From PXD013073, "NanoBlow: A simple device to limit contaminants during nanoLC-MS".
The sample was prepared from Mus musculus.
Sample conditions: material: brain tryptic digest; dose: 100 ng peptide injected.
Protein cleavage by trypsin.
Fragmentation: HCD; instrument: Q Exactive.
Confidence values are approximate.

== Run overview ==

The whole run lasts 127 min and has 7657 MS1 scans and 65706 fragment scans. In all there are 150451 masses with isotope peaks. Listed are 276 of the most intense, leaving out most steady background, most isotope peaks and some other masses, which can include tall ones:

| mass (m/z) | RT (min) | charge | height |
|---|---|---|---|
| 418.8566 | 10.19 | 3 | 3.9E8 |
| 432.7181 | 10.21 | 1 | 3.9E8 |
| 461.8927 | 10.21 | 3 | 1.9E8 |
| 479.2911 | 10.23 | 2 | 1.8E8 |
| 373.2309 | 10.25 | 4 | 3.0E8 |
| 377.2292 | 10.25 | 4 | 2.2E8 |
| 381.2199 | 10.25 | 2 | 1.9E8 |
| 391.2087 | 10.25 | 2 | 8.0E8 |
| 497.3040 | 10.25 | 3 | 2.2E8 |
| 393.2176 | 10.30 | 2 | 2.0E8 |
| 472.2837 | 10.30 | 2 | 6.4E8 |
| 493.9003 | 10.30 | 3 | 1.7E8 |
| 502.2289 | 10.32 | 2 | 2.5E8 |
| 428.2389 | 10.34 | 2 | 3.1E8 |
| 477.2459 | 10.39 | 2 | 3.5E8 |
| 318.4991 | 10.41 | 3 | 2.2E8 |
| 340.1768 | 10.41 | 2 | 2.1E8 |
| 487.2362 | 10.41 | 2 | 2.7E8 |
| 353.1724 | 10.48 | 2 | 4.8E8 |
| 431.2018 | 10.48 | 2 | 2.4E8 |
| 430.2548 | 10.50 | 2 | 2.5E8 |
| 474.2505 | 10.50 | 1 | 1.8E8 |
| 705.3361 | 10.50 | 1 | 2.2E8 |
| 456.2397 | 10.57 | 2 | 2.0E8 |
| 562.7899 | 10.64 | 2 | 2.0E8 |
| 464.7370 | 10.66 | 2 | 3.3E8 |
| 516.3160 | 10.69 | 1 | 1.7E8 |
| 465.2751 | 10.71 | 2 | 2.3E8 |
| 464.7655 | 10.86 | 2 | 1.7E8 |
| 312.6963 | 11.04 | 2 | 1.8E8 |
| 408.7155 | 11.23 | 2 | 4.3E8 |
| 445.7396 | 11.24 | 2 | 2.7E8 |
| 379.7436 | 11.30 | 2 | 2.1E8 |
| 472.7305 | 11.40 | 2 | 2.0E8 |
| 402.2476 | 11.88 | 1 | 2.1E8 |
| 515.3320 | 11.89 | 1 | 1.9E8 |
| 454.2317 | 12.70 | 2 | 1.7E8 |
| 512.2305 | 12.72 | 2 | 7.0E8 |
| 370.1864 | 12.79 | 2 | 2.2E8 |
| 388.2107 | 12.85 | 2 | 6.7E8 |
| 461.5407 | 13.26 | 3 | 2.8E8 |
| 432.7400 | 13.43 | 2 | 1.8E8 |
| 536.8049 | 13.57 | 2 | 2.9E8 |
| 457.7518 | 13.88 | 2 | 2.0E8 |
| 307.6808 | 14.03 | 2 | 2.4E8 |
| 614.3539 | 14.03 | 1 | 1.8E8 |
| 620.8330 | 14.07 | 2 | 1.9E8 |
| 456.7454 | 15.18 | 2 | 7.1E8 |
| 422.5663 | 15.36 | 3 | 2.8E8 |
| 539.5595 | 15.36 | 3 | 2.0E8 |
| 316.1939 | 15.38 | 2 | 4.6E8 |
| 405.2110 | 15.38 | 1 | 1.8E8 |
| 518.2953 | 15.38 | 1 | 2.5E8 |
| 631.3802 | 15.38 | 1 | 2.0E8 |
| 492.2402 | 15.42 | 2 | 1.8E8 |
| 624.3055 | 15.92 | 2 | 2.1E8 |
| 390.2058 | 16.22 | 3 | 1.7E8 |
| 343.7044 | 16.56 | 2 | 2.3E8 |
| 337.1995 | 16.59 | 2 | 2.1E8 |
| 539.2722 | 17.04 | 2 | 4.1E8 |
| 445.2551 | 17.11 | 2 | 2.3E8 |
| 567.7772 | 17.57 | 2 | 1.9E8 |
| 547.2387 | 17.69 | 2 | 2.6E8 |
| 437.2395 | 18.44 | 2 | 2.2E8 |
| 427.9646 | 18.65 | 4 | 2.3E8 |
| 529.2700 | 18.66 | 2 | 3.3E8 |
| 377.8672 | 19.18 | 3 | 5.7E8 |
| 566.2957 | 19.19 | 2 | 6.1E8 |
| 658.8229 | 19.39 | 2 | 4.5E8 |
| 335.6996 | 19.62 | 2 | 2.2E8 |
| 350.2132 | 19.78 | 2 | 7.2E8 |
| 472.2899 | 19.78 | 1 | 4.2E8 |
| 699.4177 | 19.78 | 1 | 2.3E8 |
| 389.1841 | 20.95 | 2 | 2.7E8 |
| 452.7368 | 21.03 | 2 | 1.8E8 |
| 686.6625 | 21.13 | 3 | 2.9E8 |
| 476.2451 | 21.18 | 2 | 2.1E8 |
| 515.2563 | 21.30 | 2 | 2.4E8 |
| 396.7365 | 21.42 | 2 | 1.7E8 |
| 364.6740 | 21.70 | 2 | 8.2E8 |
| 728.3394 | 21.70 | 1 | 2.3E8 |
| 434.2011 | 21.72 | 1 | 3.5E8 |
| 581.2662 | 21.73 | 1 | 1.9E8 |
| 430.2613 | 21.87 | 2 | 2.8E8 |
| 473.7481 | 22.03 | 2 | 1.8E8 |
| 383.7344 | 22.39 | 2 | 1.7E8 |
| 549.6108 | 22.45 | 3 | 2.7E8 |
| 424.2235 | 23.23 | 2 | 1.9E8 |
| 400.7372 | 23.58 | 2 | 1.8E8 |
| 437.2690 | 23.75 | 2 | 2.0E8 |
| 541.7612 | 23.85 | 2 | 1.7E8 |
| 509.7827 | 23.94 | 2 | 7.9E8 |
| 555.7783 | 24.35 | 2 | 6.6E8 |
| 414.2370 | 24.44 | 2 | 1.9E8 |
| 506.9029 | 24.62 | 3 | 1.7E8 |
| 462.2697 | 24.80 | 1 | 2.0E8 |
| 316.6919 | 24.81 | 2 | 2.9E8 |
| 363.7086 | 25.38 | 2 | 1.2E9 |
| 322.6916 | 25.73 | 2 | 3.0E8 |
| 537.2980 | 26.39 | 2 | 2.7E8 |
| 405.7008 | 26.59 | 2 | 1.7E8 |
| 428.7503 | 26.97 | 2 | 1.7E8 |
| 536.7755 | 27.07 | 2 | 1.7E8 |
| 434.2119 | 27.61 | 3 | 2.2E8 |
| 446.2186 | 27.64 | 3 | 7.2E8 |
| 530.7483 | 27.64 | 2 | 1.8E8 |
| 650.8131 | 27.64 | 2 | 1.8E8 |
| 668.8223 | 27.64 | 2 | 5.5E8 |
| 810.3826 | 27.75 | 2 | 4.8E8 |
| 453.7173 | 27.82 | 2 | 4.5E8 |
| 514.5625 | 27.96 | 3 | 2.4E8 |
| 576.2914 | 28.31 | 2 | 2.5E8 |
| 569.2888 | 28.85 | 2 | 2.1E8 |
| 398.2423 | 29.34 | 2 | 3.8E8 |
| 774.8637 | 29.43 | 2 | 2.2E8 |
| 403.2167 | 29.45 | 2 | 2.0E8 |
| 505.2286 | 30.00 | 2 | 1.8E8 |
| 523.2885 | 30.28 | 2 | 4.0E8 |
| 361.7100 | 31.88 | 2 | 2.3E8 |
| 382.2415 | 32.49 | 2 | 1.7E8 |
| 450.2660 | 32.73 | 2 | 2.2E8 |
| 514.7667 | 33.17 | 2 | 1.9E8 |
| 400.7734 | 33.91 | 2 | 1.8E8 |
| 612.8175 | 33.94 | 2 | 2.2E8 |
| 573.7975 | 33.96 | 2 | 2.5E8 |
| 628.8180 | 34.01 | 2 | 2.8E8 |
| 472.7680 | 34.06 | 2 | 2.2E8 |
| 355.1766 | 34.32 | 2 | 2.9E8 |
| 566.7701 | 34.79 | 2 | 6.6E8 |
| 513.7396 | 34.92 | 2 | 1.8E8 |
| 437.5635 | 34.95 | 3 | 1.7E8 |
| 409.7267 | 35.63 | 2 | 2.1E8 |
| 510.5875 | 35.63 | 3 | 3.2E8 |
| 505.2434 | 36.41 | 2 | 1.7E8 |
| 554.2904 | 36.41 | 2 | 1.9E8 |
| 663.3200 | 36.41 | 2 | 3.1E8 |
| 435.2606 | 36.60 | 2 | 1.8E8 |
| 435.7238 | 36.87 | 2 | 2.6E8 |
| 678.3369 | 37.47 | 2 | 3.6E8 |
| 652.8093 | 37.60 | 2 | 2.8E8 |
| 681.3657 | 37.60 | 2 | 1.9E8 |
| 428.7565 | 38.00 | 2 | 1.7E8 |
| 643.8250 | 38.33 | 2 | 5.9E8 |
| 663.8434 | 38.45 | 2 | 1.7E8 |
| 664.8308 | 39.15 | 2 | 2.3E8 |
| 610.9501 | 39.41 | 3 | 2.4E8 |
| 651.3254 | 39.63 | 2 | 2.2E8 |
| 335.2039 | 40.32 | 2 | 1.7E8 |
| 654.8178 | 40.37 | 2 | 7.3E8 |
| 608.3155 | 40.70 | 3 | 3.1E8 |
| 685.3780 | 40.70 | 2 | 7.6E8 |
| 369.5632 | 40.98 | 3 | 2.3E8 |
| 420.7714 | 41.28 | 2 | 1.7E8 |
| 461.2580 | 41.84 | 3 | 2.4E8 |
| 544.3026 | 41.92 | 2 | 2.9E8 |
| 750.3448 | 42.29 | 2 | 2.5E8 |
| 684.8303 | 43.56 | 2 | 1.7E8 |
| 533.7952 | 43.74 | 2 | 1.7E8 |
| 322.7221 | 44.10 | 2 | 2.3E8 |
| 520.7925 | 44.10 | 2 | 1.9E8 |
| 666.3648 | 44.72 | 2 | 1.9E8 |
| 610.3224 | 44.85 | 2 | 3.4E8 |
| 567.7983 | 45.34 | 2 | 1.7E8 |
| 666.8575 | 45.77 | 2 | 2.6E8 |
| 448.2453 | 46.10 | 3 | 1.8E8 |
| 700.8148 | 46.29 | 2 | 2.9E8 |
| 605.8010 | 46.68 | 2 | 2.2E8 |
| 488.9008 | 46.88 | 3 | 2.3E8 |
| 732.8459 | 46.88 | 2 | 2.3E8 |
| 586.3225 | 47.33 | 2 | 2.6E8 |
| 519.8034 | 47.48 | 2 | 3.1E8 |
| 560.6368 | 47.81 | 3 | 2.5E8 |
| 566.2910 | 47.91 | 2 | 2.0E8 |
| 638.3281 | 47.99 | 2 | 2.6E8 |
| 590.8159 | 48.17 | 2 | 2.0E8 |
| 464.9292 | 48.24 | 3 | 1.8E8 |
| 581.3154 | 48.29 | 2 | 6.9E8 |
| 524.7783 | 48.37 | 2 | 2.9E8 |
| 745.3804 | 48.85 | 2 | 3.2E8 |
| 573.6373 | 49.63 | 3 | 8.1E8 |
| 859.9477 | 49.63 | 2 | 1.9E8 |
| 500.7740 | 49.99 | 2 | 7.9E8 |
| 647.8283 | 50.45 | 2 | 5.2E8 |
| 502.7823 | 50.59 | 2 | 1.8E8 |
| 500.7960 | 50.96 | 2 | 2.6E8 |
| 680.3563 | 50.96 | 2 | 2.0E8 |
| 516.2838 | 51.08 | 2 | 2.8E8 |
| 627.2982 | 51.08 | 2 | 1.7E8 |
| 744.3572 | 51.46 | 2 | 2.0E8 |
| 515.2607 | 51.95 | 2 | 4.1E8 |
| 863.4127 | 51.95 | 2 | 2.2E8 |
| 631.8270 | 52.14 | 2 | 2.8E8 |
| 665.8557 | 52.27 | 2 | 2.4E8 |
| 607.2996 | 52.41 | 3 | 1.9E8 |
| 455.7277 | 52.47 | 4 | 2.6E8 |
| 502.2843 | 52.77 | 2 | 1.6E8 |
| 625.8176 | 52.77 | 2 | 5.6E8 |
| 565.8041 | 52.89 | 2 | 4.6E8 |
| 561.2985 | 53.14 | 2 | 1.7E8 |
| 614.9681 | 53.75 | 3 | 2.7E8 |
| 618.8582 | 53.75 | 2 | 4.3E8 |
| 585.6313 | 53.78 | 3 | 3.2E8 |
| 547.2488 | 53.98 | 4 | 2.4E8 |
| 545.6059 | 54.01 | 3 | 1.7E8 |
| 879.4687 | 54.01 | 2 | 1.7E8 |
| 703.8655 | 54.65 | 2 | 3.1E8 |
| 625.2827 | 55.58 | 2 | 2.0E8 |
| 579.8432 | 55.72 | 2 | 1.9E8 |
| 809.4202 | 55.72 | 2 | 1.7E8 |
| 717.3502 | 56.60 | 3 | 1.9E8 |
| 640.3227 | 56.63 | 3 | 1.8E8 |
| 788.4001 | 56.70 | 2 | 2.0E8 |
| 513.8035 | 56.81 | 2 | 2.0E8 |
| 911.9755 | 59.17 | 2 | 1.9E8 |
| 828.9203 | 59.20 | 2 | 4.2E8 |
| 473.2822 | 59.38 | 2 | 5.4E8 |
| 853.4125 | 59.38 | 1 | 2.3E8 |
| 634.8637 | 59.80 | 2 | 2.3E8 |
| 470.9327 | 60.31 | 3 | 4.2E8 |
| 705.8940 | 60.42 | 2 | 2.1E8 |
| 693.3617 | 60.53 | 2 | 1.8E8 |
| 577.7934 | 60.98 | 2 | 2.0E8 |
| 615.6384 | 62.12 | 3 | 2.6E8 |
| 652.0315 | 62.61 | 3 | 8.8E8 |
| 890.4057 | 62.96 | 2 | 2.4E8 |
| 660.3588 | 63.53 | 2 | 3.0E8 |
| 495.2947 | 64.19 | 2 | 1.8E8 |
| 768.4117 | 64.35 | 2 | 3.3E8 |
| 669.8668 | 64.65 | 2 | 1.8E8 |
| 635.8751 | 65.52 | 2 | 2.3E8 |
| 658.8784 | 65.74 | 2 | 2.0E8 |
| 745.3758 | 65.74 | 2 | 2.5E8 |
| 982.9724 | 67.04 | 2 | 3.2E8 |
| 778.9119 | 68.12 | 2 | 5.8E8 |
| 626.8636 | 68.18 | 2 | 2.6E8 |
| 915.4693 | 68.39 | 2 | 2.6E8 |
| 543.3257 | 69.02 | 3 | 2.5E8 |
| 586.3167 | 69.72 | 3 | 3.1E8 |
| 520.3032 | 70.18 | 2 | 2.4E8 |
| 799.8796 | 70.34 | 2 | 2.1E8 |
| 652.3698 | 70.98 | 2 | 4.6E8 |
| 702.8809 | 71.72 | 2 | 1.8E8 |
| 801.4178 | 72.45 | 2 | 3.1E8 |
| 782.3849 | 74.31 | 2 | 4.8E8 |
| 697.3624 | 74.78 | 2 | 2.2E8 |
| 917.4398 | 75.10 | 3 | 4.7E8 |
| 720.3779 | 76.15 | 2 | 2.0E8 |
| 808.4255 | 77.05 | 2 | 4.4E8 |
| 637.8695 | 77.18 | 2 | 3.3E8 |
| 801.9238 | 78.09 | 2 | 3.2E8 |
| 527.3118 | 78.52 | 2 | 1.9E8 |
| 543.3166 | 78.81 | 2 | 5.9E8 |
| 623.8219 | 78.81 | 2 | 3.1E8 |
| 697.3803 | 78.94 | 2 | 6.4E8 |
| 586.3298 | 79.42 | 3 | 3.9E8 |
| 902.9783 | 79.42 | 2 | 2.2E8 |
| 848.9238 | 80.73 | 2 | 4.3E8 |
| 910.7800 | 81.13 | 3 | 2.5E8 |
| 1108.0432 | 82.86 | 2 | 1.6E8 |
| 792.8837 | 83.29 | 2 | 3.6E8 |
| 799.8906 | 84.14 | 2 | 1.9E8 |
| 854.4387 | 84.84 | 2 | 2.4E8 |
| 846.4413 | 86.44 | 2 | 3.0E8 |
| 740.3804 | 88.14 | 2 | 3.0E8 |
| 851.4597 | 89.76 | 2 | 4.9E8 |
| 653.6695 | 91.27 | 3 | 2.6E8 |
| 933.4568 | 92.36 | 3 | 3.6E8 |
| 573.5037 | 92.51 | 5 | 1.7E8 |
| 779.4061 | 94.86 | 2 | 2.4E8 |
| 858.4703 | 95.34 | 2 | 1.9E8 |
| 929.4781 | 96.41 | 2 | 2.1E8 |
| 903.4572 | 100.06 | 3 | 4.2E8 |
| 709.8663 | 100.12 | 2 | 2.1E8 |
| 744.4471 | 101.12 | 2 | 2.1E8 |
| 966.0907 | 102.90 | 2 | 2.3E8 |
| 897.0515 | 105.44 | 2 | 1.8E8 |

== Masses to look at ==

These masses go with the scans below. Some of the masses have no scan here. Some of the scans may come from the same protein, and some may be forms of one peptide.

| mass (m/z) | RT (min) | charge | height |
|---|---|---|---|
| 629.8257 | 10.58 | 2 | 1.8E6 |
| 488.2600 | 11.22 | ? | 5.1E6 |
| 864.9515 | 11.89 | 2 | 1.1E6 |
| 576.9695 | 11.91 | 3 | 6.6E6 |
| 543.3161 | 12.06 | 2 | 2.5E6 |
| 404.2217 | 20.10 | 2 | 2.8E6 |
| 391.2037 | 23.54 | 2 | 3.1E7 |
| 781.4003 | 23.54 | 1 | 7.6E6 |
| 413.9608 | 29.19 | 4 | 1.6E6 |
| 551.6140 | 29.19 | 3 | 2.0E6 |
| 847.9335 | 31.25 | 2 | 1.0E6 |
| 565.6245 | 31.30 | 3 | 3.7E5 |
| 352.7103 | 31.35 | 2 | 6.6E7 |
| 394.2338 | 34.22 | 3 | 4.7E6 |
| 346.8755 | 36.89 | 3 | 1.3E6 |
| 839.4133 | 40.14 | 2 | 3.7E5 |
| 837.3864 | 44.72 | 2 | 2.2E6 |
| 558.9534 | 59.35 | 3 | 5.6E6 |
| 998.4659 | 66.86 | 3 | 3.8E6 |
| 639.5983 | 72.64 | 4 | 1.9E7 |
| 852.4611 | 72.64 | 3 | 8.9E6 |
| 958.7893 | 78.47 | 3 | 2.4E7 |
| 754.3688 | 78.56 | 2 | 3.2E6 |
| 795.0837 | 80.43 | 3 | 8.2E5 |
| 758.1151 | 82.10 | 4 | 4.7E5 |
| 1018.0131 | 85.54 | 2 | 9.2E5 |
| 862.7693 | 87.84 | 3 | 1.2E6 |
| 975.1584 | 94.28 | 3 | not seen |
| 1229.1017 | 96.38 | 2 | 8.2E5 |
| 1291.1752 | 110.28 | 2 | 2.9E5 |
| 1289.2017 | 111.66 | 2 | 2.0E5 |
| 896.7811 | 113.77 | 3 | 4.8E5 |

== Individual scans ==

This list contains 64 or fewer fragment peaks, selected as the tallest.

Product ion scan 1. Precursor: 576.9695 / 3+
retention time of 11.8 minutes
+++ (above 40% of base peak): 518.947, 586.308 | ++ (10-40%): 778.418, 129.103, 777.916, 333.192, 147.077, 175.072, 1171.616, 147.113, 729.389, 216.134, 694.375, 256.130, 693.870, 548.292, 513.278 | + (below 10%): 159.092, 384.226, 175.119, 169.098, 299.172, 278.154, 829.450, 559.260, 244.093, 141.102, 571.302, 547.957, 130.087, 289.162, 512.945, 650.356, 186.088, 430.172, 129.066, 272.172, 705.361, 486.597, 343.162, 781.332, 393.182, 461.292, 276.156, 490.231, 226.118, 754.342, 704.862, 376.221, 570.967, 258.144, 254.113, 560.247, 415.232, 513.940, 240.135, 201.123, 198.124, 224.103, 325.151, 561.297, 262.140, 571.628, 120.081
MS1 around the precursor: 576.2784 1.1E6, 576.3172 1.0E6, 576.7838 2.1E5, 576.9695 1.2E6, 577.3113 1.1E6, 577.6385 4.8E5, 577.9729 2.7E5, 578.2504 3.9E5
Possible identities: {"SSPASKPGSTPSRPSSAK": "good, 90%"}
Protein: Microtubule-associated protein RP/EB family member 2 (Mapre2, Q8R001)
Peak annotations: [(147.113, "y1"), (829.450, "y8"), (415.232, "y8 2+"), (1171.616, "y12"), (586.308, "y12 2+"), (650.356, "y13 2+"), (693.870, "y14 2+"), (729.389, "y15 2+"), (486.597, "y15 3+"), (777.916, "y16 2+"), (518.947, "y16 3+"), (547.957, "y17 3+"), (175.072, "b2"), (343.162, "b4"), (129.103, "y1-H2O"), (130.087, "y1-NH3"), (201.123, "y2-NH3"), (254.113, "b3-H2O"), (325.151, "b4-H2O"), (147.077, "a2"), (570.967, "precursor-H2O 3+"), (256.130, "SPA internal"), (384.226, "PASK internal"), (548.292, "y17 3+ M+1"), (571.302, "precursor-H2O 3+ M+1"), (694.375, "y14 2+ M+1"), (778.418, "y16 2+ M+1")]

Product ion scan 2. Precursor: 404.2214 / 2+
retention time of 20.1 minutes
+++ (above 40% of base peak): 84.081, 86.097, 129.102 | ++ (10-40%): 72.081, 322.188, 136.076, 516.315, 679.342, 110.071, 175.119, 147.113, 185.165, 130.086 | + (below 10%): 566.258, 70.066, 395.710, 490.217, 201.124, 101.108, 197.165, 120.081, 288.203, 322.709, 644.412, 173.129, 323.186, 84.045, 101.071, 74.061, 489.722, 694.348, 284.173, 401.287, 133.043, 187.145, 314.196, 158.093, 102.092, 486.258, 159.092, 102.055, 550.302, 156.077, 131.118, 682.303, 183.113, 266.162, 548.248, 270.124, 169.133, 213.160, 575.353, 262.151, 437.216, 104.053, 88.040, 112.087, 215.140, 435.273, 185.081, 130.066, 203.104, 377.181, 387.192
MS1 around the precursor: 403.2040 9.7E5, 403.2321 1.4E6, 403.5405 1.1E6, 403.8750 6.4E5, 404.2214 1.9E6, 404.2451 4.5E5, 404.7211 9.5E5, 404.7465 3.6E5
Possible identities: {"TVGIDFR": "fair, 80%"}
Protein: Ras-related protein Rab-27B (Rab27b, Q99P58) (or a close relative), if the peptide is right
Peak annotations: [(175.119, "y1"), (322.188, "y2"), (437.216, "y3"), (550.302, "y4"), (201.124, "b2"), (486.258, "b5"), (158.093, "y1-NH3"), (183.113, "b2-H2O"), (74.061, "a1"), (173.129, "a2"), (395.710, "precursor-NH3 2+"), (72.081, "V immonium"), (86.097, "L/I immonium"), (88.040, "D immonium"), (112.087, "R-NH3 immonium"), (120.081, "F immonium")]

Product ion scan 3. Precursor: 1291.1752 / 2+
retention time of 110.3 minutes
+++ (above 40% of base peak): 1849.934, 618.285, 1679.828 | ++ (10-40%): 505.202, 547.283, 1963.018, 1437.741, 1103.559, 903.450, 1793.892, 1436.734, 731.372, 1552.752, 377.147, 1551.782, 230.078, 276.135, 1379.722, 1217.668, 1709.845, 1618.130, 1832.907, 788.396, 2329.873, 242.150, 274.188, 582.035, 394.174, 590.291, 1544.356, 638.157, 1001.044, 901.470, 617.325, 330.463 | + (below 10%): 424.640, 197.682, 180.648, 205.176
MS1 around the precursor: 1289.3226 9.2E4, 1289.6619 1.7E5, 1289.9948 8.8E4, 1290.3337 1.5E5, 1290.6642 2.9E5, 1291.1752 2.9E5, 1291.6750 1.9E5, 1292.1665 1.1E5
Possible identities: {"YSPQRVGLTHTMEHEDVIQIVK via the M+1 peak": "speculative, 25%", "LVEC(+57.02)GSLFKGIC(+57.02)ALRAMSNISVR": "speculative, 25%"}
Different peptides fit this precursor.
Protein: Developmentally-regulated GTP-binding protein 2 (Drg2, Q9QXB9), if the peptide is right
Peak annotations (best match): [(1679.828, "y14"), (1849.934, "y16"), (731.372, "b6"), (788.396, "b7"), (1832.907, "y16-NH3")]

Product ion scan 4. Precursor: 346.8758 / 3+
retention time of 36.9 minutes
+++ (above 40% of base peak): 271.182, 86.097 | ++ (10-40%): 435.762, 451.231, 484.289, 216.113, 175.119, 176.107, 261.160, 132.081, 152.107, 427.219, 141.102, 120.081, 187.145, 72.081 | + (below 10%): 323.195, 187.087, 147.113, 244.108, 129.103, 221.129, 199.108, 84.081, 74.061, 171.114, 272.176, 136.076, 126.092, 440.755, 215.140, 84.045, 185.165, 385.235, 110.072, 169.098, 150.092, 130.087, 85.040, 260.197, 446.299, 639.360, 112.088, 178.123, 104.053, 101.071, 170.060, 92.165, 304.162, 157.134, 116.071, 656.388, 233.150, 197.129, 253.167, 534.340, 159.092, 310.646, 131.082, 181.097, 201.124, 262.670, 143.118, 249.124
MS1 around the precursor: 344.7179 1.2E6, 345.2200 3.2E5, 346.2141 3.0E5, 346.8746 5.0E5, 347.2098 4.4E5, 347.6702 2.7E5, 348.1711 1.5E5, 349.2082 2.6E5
Possible identities: {"APTIDIRPR": "firm, 99%"}
Protein: Gamma-aminobutyric acid receptor subunit gamma-2 (Gabrg2, P22723)
Peak annotations: [(175.119, "y1"), (271.182, "y4 2+"), (656.388, "y5"), (385.235, "y6 2+"), (435.762, "y7 2+"), (484.289, "y8 2+"), (323.195, "y8 3+"), (169.098, "b2"), (262.670, "y4-NH3 2+"), (639.360, "y5-NH3"), (141.102, "a2"), (171.114, "PT-CO internal"), (181.097, "PT-H2O internal"), (187.145, "TI-CO internal"), (197.129, "TI-H2O internal"), (199.108, "PT internal"), (215.140, "TI internal"), (427.219, "PTID internal"), (74.061, "T immonium"), (86.097, "L/I immonium"), (112.088, "R-NH3 immonium")]

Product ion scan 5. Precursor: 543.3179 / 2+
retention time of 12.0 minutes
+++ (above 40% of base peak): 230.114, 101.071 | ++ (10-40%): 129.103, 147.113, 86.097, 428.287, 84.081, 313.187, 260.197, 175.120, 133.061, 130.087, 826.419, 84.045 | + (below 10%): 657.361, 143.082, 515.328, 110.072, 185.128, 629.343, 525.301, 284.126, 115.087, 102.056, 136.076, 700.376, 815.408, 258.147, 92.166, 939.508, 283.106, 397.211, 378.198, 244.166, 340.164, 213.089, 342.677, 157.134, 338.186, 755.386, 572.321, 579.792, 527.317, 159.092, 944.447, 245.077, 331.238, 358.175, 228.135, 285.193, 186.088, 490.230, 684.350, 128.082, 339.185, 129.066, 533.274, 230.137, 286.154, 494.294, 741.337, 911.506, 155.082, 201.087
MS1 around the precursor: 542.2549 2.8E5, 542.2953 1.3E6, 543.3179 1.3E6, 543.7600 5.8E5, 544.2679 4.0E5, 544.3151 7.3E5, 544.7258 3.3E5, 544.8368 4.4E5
Possible identities: {"EGIPKTEAIK": "good, 95%"}
Protein: NADP-dependent malic enzyme, mitochondrial (Me3, Q8BMF3)
Peak annotations: [(147.113, "y1"), (260.197, "y2"), (331.238, "y3"), (397.211, "b4"), (525.301, "b5"), (755.386, "b7"), (378.198, "b7 2+"), (826.419, "b8"), (939.508, "b9"), (129.103, "y1-H2O"), (130.087, "y1-NH3"), (102.056, "a1"), (84.045, "E-H2O immonium"), (84.081, "K-NH3 immonium"), (86.097, "L/I immonium")]

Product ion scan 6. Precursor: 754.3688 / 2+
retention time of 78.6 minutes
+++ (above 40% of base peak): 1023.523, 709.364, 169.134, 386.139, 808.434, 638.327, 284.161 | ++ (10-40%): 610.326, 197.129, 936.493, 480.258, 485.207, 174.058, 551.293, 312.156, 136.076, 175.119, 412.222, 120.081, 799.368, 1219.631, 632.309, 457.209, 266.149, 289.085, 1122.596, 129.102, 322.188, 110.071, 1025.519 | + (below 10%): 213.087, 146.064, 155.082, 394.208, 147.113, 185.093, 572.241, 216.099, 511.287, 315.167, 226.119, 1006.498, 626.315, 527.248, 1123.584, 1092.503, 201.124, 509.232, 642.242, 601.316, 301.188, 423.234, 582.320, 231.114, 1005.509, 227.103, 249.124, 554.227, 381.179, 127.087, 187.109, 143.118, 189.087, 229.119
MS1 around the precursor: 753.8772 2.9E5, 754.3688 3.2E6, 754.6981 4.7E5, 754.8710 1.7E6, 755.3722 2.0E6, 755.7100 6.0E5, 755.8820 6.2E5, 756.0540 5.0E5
Possible identities: {"(+42.01)-MDPVSQVASAGTFR": "firm, 99%"}
Protein: Isoform 2 of Synaptoporin (Synpr, Q8BGN8-2)
Peak annotations: [(175.119, "y1"), (322.188, "y2"), (423.234, "y3"), (480.258, "y4"), (551.293, "y5"), (638.327, "y6"), (709.364, "y7"), (808.434, "y8"), (936.493, "y9"), (1023.523, "y10"), (1122.596, "y11"), (610.326, "y12 2+"), (174.058, "b1"), (289.085, "b2"), (386.139, "b3"), (485.207, "b4"), (572.241, "b5"), (799.368, "b7"), (1005.509, "y10-H2O"), (1006.498, "y10-NH3"), (601.316, "y12-H2O 2+"), (554.227, "b5-H2O"), (146.064, "a1"), (457.209, "a4"), (169.134, "PV-CO internal"), (185.093, "DP-CO internal"), (187.109, "VS internal"), (197.129, "PV internal"), (213.087, "DP internal"), (216.099, "SQ internal"), (231.114, "TF-H2O internal"), (249.124, "TF internal"), (266.149, "PVS-H2O internal"), (284.161, "PVS internal"), (312.156, "DPV internal"), (315.167, "VSQ internal"), (412.222, "PVSQ internal"), (511.287, "PVSQV internal"), (120.081, "F immonium")]

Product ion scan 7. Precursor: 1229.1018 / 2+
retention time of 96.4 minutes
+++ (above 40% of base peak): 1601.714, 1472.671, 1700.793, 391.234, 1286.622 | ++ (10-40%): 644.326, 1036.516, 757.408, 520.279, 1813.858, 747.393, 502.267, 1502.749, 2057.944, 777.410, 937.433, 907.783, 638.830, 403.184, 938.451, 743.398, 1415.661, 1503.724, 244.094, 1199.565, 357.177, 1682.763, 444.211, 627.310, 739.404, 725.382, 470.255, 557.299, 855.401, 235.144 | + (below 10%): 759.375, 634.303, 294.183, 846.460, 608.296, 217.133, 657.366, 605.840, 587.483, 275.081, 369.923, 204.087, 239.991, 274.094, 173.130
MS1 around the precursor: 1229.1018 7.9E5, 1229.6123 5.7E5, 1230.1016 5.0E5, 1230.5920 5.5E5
Possible identities: {"ISSLDQLVEGESYVC(+57.02)GSIEPFK": "firm, 98%"}
Protein: Serine/threonine-protein kinase DCLK1 (Dclk1, Q9JLM8)
Peak annotations: [(294.183, "y2"), (391.234, "y3"), (520.279, "y4"), (777.410, "y7"), (937.433, "y8"), (1036.516, "y9"), (1199.565, "y10"), (1286.622, "y11"), (1415.661, "y12"), (1472.671, "y13"), (1601.714, "y14"), (1700.793, "y15"), (1813.858, "y16"), (644.326, "b6"), (757.408, "b7"), (502.267, "y4-H2O"), (1682.763, "y15-H2O"), (627.310, "b6-NH3"), (739.404, "b7-H2O"), (1502.749, "b14-H2O"), (1503.724, "b14-NH3"), (173.130, "a2"), (244.094, "DQ internal"), (357.177, "LDQ internal"), (403.184, "SSLD internal"), (444.211, "SLDQ internal")]

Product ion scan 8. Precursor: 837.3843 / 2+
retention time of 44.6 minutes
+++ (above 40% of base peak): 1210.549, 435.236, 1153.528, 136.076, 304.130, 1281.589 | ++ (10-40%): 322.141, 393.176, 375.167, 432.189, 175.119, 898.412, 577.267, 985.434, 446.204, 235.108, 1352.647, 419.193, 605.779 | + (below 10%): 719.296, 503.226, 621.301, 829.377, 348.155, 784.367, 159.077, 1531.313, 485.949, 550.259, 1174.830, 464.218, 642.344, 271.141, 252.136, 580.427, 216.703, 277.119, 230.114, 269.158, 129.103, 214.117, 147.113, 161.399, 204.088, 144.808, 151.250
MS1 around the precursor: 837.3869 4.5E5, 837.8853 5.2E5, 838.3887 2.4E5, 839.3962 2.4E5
Possible identities: {"ASYAAGPASNYADPYR": "firm, 99%"}
Protein: Catenin delta-2 (Ctnnd2, O35927)
Peak annotations: [(175.119, "y1"), (435.236, "y3"), (550.259, "y4"), (621.301, "y5"), (784.367, "y6"), (898.412, "y7"), (985.434, "y8"), (1153.528, "y10"), (577.267, "y10 2+"), (1210.549, "y11"), (605.779, "y11 2+"), (1281.589, "y12"), (159.077, "b2"), (322.141, "b3"), (393.176, "b4"), (464.218, "b5"), (304.130, "b3-H2O"), (375.167, "b4-H2O"), (446.204, "b5-H2O"), (503.226, "b6-H2O"), (235.108, "YA internal"), (136.076, "Y immonium")]

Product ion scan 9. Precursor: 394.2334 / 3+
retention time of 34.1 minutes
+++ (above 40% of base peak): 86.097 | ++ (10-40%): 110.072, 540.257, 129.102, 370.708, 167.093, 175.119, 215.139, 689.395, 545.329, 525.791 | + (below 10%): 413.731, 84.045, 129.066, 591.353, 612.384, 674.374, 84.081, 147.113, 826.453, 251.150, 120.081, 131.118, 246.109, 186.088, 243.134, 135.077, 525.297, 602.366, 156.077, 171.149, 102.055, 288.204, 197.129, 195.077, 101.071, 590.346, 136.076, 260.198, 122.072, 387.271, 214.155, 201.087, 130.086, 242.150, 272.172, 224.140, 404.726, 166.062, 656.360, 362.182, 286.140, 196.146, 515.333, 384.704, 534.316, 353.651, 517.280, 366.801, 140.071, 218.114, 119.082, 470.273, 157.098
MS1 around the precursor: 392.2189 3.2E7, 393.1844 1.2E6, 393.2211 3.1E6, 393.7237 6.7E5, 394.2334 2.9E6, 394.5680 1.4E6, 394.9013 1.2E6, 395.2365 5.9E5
Possible identities: {"IQLHSSQVLR": "firm, 99%"}
Protein: Catenin delta-2 (Ctnnd2, O35927)
Peak annotations: [(175.119, "y1"), (288.204, "y2"), (387.271, "y3"), (515.333, "y4"), (602.366, "y5"), (689.395, "y6"), (826.453, "y7"), (413.731, "y7 2+"), (470.273, "y8 2+"), (242.150, "b2"), (404.726, "y7-H2O 2+"), (525.297, "y9-H2O 2+"), (525.791, "y9-NH3 2+"), (224.140, "b2-H2O"), (214.155, "a2"), (251.150, "LH internal"), (84.045, "Q-NH3 immonium"), (86.097, "L/I immonium"), (101.071, "Q immonium"), (110.072, "H immonium")]

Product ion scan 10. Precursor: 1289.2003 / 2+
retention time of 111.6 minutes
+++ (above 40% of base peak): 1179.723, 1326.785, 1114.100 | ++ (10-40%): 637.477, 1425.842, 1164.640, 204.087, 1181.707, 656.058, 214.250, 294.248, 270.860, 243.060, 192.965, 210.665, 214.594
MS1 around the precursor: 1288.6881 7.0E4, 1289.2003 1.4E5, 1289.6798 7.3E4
Possible identities: {"TFTPGQGNNAYVFPGVALGVIAGGIR via the M+1 peak": "tentative, 60%"}
Protein: NADP-dependent malic enzyme, mitochondrial (Me3, Q8BMF3), if the peptide is right
Peak annotations: [(1179.723, "y13"), (1326.785, "y14"), (1425.842, "y15"), (1114.100, "y23 2+"), (1164.640, "y24 2+")]

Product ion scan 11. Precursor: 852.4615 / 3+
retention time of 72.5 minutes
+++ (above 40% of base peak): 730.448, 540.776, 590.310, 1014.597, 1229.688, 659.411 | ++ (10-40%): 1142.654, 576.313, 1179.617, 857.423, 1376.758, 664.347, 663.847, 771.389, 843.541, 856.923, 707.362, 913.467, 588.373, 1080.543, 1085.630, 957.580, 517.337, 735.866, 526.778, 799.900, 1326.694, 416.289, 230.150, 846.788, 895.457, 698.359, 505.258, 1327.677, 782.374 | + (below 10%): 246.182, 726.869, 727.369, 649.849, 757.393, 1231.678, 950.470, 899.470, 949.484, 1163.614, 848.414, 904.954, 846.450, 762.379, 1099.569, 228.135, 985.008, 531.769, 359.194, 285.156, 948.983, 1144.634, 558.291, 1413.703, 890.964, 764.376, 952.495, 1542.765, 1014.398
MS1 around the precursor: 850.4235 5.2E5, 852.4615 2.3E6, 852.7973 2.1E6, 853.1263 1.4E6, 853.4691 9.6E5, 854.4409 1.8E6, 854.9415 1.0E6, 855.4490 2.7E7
Possible identities: {"TKEQASHLGGAVFSGAGNIAAATGLVK": "firm, 99%"}
Protein: Beta-synuclein (Sncb, Q91ZZ3)
Peak annotations: [(246.182, "y2"), (416.289, "y4"), (517.337, "y5"), (588.373, "y6"), (659.411, "y7"), (730.448, "y8"), (843.541, "y9"), (957.580, "y10"), (1014.597, "y11"), (1085.630, "y12"), (1142.654, "y13"), (1229.688, "y14"), (1376.758, "y15"), (1163.614, "y25 2+"), (230.150, "b2"), (359.194, "b3"), (558.291, "b5"), (782.374, "b7"), (895.457, "b8"), (952.495, "b9"), (505.258, "b10 2+"), (1080.543, "b11"), (540.776, "b11 2+"), (1179.617, "b12"), (590.310, "b12 2+"), (1326.694, "b13"), (663.847, "b13 2+"), (1413.703, "b14"), (707.362, "b14 2+"), (735.866, "b15 2+"), (771.389, "b16 2+"), (799.900, "b17 2+"), (856.923, "b18 2+"), (913.467, "b19 2+"), (948.983, "b20 2+"), (764.376, "b7-H2O"), (531.769, "b11-H2O 2+"), (698.359, "b14-H2O 2+"), (726.869, "b15-H2O 2+"), (762.379, "b16-H2O 2+"), (848.414, "b18-NH3 2+"), (904.954, "b19-NH3 2+"), (846.450, "precursor-H2O 3+"), (846.788, "precursor-NH3 3+"), (228.135, "NI internal"), (285.156, "GNI internal"), (664.347, "b13 2+ M+1"), (727.369, "b15-H2O 2+ M+1"), (857.423, "b18 2+ M+1"), (949.484, "b20 2+ M+1")]

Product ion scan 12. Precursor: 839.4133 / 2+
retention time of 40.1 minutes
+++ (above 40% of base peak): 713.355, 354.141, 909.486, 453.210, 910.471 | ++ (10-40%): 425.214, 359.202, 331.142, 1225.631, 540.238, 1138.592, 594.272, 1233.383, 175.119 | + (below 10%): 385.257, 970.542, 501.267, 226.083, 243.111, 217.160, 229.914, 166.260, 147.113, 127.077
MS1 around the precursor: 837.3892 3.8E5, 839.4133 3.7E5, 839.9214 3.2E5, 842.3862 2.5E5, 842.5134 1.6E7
Possible identities: {"(-17.03)-QNQVSTQPVPQEPSR": "firm, 99%"}
Protein: Catenin delta-2 (Ctnnd2, O35927)
Peak annotations: [(175.119, "y1"), (359.202, "y3"), (713.355, "y6"), (909.486, "y8"), (1138.592, "y10"), (1225.631, "y11"), (226.083, "b2"), (354.141, "b3"), (453.210, "b4"), (540.238, "b5"), (425.214, "a4"), (243.111, "NQ internal")]

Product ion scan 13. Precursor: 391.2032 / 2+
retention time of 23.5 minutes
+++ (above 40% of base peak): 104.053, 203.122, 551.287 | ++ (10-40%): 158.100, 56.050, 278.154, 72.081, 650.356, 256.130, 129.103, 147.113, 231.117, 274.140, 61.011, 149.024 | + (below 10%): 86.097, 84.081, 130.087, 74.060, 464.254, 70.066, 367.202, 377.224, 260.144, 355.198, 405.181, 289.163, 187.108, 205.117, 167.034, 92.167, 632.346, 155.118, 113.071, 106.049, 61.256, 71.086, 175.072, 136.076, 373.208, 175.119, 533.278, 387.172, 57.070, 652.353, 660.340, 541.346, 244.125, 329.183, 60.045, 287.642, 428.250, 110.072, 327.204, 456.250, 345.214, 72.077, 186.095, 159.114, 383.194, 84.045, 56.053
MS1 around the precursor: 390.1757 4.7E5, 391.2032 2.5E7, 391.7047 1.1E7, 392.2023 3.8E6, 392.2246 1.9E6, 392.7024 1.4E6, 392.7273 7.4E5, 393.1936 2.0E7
Possible identities: {"MVSSVMK": "firm, 99%"}
Protein: Neuron-specific calcium-binding protein hippocalcin (Hpca, P84075) (or a close relative)
Peak annotations: [(147.113, "y1"), (278.154, "y2"), (377.224, "y3"), (464.254, "y4"), (551.287, "y5"), (650.356, "y6"), (231.117, "b2"), (405.181, "b4"), (129.103, "y1-H2O"), (130.087, "y1-NH3"), (260.144, "y2-H2O"), (533.278, "y5-H2O"), (632.346, "y6-H2O"), (387.172, "b4-H2O"), (203.122, "a2"), (159.114, "VS-CO internal"), (175.072, "SS internal"), (187.108, "VS internal"), (256.130, "VSS-H2O internal"), (274.140, "VSS internal"), (373.208, "VSSV internal"), (60.045, "S immonium"), (72.081, "V immonium"), (84.081, "K-NH3 immonium"), (104.053, "M immonium")]

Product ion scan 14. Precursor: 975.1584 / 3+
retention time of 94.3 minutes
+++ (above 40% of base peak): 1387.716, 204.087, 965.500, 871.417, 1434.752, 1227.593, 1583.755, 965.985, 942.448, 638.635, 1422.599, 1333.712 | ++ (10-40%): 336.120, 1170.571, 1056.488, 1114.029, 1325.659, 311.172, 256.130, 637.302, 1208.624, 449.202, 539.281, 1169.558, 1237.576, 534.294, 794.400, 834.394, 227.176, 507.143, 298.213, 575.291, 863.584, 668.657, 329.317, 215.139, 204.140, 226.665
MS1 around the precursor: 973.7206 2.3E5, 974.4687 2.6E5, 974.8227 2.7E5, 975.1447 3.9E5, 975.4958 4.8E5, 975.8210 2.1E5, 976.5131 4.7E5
Possible identities: {"ATTPVNIDSQ(+0.98)AQLADDILNAPHPDMFK": "tentative, 40%", "ATTPVNIDSQAQ(+0.98)LADDILNAPHPDMFK": "tentative, 40%"}
These differ only in where the modification sits.
Protein: Regulator of G-protein signaling 12 (Rgs12, Q8CGE9), if the peptide is right
Peak annotations (best match): [(637.302, "y5"), (871.417, "y7"), (942.448, "y8"), (1056.488, "y9"), (1169.558, "y10"), (1583.755, "y14"), (1114.029, "y20 2+"), (1170.571, "y21 2+"), (1325.659, "y24 2+"), (1227.593, "b12"), (256.130, "b3-H2O"), (794.400, "b8-H2O"), (311.172, "PVN internal"), (539.281, "PVNID internal")]

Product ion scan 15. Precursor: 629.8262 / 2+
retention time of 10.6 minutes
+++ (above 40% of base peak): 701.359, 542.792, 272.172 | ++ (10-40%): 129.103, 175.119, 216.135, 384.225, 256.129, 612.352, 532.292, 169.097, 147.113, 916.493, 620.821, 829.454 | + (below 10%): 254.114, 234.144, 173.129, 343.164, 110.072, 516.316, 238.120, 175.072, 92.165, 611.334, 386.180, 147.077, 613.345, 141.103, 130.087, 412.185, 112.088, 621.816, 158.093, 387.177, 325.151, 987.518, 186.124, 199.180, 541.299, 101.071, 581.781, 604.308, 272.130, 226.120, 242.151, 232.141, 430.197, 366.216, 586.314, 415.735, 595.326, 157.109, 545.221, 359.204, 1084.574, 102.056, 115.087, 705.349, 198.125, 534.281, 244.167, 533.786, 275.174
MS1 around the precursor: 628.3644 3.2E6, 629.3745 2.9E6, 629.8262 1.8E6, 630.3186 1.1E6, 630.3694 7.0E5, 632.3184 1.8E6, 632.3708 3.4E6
Against scan 1, the neutral mass is about 470.25 Da lighter. Shared peaks include that scan's b2 and b4. Shifted by that mass, divided by the ion's charge: that scan's y8 to 359.204 (y3 here), y12 to 701.359 (y7 here), y16 2+ to 542.792 (y11 2+ here).
Possible identities: {"SSPASKPGSTPSR": "firm, 99%"}
Protein: Microtubule-associated protein RP/EB family member 2 (Mapre2, Q8R001)
Peak annotations: [(175.119, "y1"), (359.204, "y3"), (604.308, "y6"), (701.359, "y7"), (829.454, "y8"), (916.493, "y9"), (987.518, "y10"), (1084.574, "y11"), (542.792, "y11 2+"), (586.314, "y12 2+"), (175.072, "b2"), (343.164, "b4"), (430.197, "b5"), (157.109, "y1-H2O"), (158.093, "y1-NH3"), (533.786, "y11-H2O 2+"), (534.281, "y11-NH3 2+"), (254.114, "b3-H2O"), (325.151, "b4-H2O"), (412.185, "b5-H2O"), (147.077, "a2"), (620.821, "precursor-H2O 2+"), (141.103, "PA-CO internal"), (169.097, "PA internal"), (198.125, "SK-H2O internal"), (216.135, "SK internal"), (238.120, "SPA-H2O internal"), (256.129, "SPA internal"), (384.225, "PASK internal"), (112.088, "R-NH3 immonium")]

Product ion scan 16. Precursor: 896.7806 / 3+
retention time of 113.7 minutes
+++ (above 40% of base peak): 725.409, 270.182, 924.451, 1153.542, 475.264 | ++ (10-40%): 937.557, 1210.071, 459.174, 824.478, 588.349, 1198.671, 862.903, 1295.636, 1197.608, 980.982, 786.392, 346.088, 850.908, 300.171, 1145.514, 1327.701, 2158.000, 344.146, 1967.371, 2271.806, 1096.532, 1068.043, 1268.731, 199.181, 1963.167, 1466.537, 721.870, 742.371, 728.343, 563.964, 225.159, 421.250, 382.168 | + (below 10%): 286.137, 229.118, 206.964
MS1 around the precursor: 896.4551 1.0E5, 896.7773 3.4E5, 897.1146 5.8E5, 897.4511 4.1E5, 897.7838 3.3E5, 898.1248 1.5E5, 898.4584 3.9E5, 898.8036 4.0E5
Possible identities: {"VGIIDDDIFEEDENFLVHLSNVR": "firm, 99%"}
Protein: Sodium/calcium exchanger 1 (Slc8a1, Q68FL0)
Peak annotations: [(475.264, "y4"), (588.349, "y5"), (725.409, "y6"), (824.478, "y7"), (937.557, "y8"), (1198.671, "y10"), (1327.701, "y11"), (721.870, "y12 2+"), (786.392, "y13 2+"), (850.908, "y14 2+"), (924.451, "y15 2+"), (980.982, "y16 2+"), (1153.542, "y19 2+"), (1210.071, "y20 2+"), (270.182, "b3"), (728.343, "b7"), (229.118, "ID internal"), (344.146, "IDD internal"), (346.088, "DDD internal"), (459.174, "IDDD internal")]

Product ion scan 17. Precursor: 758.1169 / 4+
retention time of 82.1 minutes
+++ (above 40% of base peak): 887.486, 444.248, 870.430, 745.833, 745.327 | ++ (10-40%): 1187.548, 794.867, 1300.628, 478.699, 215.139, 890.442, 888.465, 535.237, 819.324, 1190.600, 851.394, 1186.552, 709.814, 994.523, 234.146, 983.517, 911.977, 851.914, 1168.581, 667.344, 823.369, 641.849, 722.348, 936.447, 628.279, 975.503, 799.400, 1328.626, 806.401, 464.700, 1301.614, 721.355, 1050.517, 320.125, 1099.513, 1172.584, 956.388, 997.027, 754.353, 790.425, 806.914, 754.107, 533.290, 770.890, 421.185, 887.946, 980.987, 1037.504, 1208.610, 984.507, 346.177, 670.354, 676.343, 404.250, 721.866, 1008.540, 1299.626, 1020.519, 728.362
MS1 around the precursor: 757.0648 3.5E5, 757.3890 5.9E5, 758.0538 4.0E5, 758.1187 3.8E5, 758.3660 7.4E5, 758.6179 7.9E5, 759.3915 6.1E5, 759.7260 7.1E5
Possible identities: {"KGDESAAC(+57.02)HLWYAVLC(+57.02)GQLAEHEGISK": "firm, 99%"}
Protein: Regulator of microtubule dynamics protein 3 (Rmdn3, Q3UJU9)
Peak annotations: [(234.146, "y2"), (404.250, "y4"), (533.290, "y5"), (670.354, "y6"), (799.400, "y7"), (870.430, "y8"), (983.517, "y9"), (1168.581, "y11"), (1328.626, "y12"), (721.355, "y13 2+"), (770.890, "y14 2+"), (806.401, "y15 2+"), (887.946, "y16 2+"), (980.987, "y17 2+"), (1300.628, "y23 2+"), (819.324, "b8"), (956.388, "b9"), (478.699, "b9 2+"), (535.237, "b10 2+"), (628.279, "b11 2+"), (709.814, "b12 2+"), (745.327, "b13 2+"), (794.867, "b14 2+"), (851.394, "b15 2+"), (421.185, "WYA internal"), (745.833, "b13 2+ M+1")]

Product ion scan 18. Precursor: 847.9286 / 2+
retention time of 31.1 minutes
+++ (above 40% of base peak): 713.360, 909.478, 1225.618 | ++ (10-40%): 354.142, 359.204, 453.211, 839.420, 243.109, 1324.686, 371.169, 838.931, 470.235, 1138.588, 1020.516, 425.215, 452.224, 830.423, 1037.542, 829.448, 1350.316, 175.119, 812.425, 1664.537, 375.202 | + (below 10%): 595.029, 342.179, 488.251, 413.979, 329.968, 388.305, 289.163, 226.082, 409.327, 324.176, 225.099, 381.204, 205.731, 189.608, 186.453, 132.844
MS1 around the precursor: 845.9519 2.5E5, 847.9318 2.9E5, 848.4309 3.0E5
Compared with scan 12, this peptide measures about 17.03 Da heavier. The peaks in common include that scan's y1, y3, y6, y8, y10 and y11. Moved by the same mass: that scan's b2 to 243.109, b3 to 371.169, b4 to 470.235.
Possible identities: {"QNQVSTQPVPQEPSR": "firm, 99%"}
Protein: Catenin delta-2 (Ctnnd2, O35927)
Peak annotations: [(175.119, "y1"), (359.204, "y3"), (488.251, "y4"), (713.360, "y6"), (812.425, "y7"), (909.478, "y8"), (1037.542, "y9"), (1138.588, "y10"), (1225.618, "y11"), (1324.686, "y12"), (243.109, "b2"), (371.169, "b3"), (470.235, "b4"), (342.179, "y3-NH3"), (1020.516, "y9-NH3"), (225.099, "b2-H2O"), (226.082, "b2-NH3"), (354.142, "b3-NH3"), (452.224, "b4-H2O"), (453.211, "b4-NH3"), (838.931, "precursor-H2O 2+"), (839.420, "precursor-NH3 2+")]

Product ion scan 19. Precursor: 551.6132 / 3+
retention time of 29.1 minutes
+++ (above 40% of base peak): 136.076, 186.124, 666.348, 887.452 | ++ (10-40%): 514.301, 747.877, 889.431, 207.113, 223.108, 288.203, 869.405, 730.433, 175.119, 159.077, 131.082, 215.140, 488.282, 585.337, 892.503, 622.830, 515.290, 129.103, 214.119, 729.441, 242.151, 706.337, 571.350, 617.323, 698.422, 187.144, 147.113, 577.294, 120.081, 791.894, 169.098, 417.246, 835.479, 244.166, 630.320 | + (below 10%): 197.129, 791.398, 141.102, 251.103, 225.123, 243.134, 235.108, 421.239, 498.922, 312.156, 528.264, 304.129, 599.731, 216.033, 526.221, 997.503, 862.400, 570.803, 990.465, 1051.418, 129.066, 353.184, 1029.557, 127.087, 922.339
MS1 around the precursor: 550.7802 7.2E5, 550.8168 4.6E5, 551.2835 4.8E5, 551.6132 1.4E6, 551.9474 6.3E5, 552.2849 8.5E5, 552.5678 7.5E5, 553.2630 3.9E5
Possible identities: {"ASYSSQHGHLAPELR": "firm, 99%"}
Protein: Catenin delta-2 (Ctnnd2, O35927)
Peak annotations: [(175.119, "y1"), (288.203, "y2"), (417.246, "y3"), (514.301, "y4"), (585.337, "y5"), (698.422, "y6"), (835.479, "y7"), (892.503, "y8"), (1029.557, "y9"), (515.290, "y9 2+"), (622.830, "y11 2+"), (666.348, "y12 2+"), (747.877, "y13 2+"), (498.922, "y13 3+"), (791.398, "y14 2+"), (159.077, "b2"), (570.803, "y10-NH3 2+"), (304.129, "b3-H2O"), (131.082, "a2"), (141.102, "AP-CO internal"), (169.098, "AP internal"), (215.140, "EL-CO internal"), (223.108, "SY-CO internal"), (225.123, "EL-H2O internal"), (243.134, "EL internal"), (251.103, "SY internal"), (136.076, "Y immonium"), (791.894, "y14 2+ M+1")]

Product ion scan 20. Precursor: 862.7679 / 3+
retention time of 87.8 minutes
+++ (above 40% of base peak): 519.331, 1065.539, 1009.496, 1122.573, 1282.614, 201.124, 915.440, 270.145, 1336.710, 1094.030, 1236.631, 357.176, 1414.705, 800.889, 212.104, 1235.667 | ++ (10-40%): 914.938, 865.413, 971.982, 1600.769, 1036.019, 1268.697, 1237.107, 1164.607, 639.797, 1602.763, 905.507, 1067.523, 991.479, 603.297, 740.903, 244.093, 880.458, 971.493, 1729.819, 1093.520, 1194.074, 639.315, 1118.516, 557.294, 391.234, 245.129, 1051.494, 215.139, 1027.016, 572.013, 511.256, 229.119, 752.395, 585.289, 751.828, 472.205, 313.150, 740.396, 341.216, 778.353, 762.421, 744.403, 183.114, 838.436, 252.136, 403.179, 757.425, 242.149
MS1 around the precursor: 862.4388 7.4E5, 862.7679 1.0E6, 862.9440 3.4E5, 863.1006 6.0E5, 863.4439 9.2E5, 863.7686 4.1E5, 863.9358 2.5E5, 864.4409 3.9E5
Possible identities: {"ISSLDQ(+0.98)LVEGESYVC(+57.02)GSIEPFKK": "fair, 80%", "ISSLDQLVEGESYVC(+57.02)GSIEPFKK via the M+1 peak": "speculative, 10%"}
The extra dalton could be deamidation or an isotope peak.
Protein: Serine/threonine-protein kinase DCLK1 (Dclk1, Q9JLM8)
Peak annotations (best match): [(519.331, "y4"), (905.507, "y8"), (1065.539, "y9"), (1164.607, "y10"), (1414.705, "y12"), (1600.769, "y14"), (800.889, "y14 2+"), (1729.819, "y15"), (865.413, "y15 2+"), (914.938, "y16 2+"), (971.493, "y17 2+"), (1036.019, "y18 2+"), (1093.520, "y19 2+"), (1237.107, "y22 2+"), (201.124, "b2"), (1027.016, "y18-H2O 2+"), (183.114, "b2-H2O"), (270.145, "b3-H2O"), (740.396, "b7-H2O"), (915.440, "y16 2+ M+1"), (1094.030, "y19 2+ M+1")]

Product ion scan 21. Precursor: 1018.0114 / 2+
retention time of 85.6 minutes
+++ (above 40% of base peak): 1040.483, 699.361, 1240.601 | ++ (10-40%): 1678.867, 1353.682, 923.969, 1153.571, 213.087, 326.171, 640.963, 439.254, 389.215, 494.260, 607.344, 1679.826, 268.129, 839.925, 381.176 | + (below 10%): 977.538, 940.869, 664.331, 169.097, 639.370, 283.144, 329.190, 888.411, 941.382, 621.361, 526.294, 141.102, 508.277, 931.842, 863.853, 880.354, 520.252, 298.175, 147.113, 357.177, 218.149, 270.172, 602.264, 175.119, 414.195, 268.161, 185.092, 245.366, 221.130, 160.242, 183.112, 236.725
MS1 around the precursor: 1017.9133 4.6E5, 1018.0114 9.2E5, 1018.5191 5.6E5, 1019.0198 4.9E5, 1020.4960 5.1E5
Possible identities: {"TSPAPDILSLPEDPC(+57.02)LGPR": "firm, 99%"}
Protein: Capping protein, Arp2/3 and myosin-I linker protein 2 (Carmil2, Q3V3V9)
Peak annotations: [(175.119, "y1"), (329.190, "y3"), (699.361, "y6"), (1040.483, "y9"), (1153.571, "y10"), (1240.601, "y11"), (1353.682, "y12"), (1678.867, "y15"), (839.925, "y15 2+"), (923.969, "y17 2+"), (357.177, "b4"), (268.129, "b3-H2O"), (664.331, "b7-H2O"), (977.538, "b10-H2O"), (141.102, "PA-CO internal"), (169.097, "PA internal"), (185.092, "SP internal"), (213.087, "PD internal"), (298.175, "SLP internal"), (326.171, "PDI internal"), (381.176, "PAPD internal"), (439.254, "PDIL internal"), (494.260, "PAPDI internal"), (607.344, "PAPDIL internal"), (639.370, "PDILSL internal")]

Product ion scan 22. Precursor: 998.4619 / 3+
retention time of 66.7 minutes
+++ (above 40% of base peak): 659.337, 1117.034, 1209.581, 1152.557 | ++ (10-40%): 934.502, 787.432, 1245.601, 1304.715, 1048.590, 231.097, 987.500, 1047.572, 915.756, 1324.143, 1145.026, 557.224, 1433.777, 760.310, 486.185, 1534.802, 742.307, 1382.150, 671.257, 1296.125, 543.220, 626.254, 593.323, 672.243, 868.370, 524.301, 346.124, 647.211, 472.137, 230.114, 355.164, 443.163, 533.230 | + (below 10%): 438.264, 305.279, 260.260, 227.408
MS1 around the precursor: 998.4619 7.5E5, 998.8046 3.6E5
Possible identities: {"TEDGTANAGSDYEFTEGTVIFKPGETQK via the M+1 peak": "good, 85%"}
Protein: Sodium/calcium exchanger 1 (Slc8a1, Q68FL0)
Peak annotations: [(659.337, "y6"), (787.432, "y7"), (934.502, "y8"), (1047.572, "y9"), (524.301, "y9 2+"), (1304.715, "y12"), (1433.777, "y13"), (1534.802, "y14"), (987.500, "y17 2+"), (1117.034, "y20 2+"), (1152.557, "y21 2+"), (1209.581, "y22 2+"), (1324.143, "y25 2+"), (231.097, "b2"), (346.124, "b3"), (760.310, "b8"), (486.185, "b5-H2O"), (557.224, "b6-H2O"), (671.257, "b7-H2O"), (672.243, "b7-NH3"), (742.307, "b8-H2O"), (230.114, "TQ internal")]

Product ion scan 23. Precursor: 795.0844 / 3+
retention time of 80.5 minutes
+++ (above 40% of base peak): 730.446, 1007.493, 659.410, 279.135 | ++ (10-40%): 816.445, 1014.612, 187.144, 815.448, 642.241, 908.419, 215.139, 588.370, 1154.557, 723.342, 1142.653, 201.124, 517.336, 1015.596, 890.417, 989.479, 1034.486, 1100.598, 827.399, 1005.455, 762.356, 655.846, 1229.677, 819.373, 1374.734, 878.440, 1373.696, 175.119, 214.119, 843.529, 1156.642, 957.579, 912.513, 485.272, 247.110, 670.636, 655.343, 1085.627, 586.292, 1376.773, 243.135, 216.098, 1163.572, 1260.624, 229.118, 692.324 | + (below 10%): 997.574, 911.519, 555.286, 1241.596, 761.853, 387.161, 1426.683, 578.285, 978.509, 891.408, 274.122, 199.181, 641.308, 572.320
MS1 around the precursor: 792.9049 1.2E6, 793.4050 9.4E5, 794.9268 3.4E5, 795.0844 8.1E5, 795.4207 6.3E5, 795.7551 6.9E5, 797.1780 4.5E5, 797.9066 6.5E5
Relative to scan 11, the neutral mass is about 172.13 Da lighter. Recurring here: that scan's y8, y9, y10, y11, y12, y13, y14 and y15. Moved by the same mass: scan 11's b8 to 723.342 (b6 here), b11 to 908.419 (b9 here), b12 to 1007.493 (b10 here), b13 to 1154.557 (b11 here), b14 to 1241.596 (b12 here).
Possible identities: {"EQASH(+57.02)LGGAVFSGAGNIAAATGLVK": "fair, 65%"}
Protein: Beta-synuclein (Sncb, Q91ZZ3), if the peptide is right
Peak annotations: [(517.336, "y5"), (588.370, "y6"), (659.410, "y7"), (730.446, "y8"), (843.529, "y9"), (957.579, "y10"), (1014.612, "y11"), (1085.627, "y12"), (1142.653, "y13"), (1229.677, "y14"), (1376.773, "y15"), (723.342, "b6"), (908.419, "b9"), (1007.493, "b10"), (1154.557, "b11"), (1241.596, "b12"), (1426.683, "b15"), (827.399, "b17 2+"), (997.574, "y11-NH3"), (762.356, "b7-H2O"), (819.373, "b8-H2O"), (890.417, "b9-H2O"), (891.408, "b9-NH3"), (989.479, "b10-H2O"), (641.308, "b13-NH3 2+"), (761.853, "b16-H2O 2+"), (214.119, "AAA internal"), (216.098, "SGA internal")]

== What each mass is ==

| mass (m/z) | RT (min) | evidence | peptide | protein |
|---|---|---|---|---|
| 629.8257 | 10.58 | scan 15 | SSPASKPGSTPSR | Mapre2 |
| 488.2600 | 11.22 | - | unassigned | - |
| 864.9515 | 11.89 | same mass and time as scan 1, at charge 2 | SSPASKPGSTPSRPSSAK | Mapre2 |
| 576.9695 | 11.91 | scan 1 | SSPASKPGSTPSRPSSAK | Mapre2 |
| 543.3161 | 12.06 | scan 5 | EGIPKTEAIK | Me3 |
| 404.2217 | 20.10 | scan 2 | TVGIDFR (uncertain) | Rab27b (or a close relative), if the peptide is right |
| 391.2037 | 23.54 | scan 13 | MVSSVMK | Hpca (or a close relative) |
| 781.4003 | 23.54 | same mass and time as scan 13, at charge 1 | MVSSVMK | Hpca (or a close relative) |
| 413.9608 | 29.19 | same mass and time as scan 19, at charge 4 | ASYSSQHGHLAPELR | Ctnnd2 |
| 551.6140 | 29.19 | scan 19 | ASYSSQHGHLAPELR | Ctnnd2 |
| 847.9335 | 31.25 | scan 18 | QNQVSTQPVPQEPSR | Ctnnd2 |
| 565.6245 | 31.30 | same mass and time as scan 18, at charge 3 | QNQVSTQPVPQEPSR | Ctnnd2 |
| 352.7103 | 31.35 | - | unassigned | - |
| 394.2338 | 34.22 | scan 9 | IQLHSSQVLR | Ctnnd2 |
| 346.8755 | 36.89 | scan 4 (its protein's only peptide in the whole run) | APTIDIRPR | Gabrg2 (rests on one peptide) |
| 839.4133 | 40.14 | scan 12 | (-17.03)-QNQVSTQPVPQEPSR | Ctnnd2 |
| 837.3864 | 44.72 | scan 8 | ASYAAGPASNYADPYR | Ctnnd2 |
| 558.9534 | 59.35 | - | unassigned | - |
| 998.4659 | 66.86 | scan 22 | TEDGTANAGSDYEFTEGTVIFKPGETQK via the M+1 peak | Slc8a1 |
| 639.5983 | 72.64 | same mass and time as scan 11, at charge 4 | TKEQASHLGGAVFSGAGNIAAATGLVK | Sncb |
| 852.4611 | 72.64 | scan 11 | TKEQASHLGGAVFSGAGNIAAATGLVK | Sncb |
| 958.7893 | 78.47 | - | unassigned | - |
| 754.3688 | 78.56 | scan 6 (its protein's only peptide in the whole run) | (+42.01)-MDPVSQVASAGTFR | Synpr (rests on one peptide) |
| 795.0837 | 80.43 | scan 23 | EQASH(+57.02)LGGAVFSGAGNIAAATGLVK (uncertain) | Sncb, if the peptide is right |
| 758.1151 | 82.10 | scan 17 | KGDESAAC(+57.02)HLWYAVLC(+57.02)GQLAEHEGISK | Rmdn3 |
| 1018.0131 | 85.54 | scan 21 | TSPAPDILSLPEDPC(+57.02)LGPR | Carmil2 |
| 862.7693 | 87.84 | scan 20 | ISSLDQ(+0.98)LVEGESYVC(+57.02)GSIEPFKK (uncertain) | Dclk1 |
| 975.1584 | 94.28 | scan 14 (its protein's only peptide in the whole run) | ATTPVNIDSQ(+0.98)AQLADDILNAPHPDMFK (only a guess) | Rgs12, if the peptide is right (rests on one peptide) |
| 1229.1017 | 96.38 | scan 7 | ISSLDQLVEGESYVC(+57.02)GSIEPFK | Dclk1 |
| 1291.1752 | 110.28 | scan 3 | YSPQRVGLTHTMEHEDVIQIVK via the M+1 peak (only a guess) | Drg2, if the peptide is right |
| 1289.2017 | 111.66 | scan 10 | TFTPGQGNNAYVFPGVALGVIAGGIR via the M+1 peak (uncertain) | Me3, if the peptide is right |
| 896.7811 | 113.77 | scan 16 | VGIIDDDIFEEDENFLVHLSNVR | Slc8a1 |

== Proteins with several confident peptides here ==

- Scans 1 and 15: 2 peptides of Microtubule-associated protein RP/EB family member 2 (Mapre2, Q8R001). These scans cover residues 207-224 of its 326 residues.
- Scans 7 and 20: 2 peptides of Serine/threonine-protein kinase DCLK1 (Dclk1, Q9JLM8). These scans cover residues 117-139 of its 756 residues.
- Scans 8, 9, 12, 18 and 19: 4 peptides of Catenin delta-2 (Ctnnd2, O35927). These scans cover residues 394-408, 486-501, 701-710 and 1159-1173 of its 1247 residues.
- Scans 16 and 22: 2 peptides of Sodium/calcium exchanger 1 (Slc8a1, Q68FL0). These scans cover residues 443-470 and 474-496 of its 958 residues.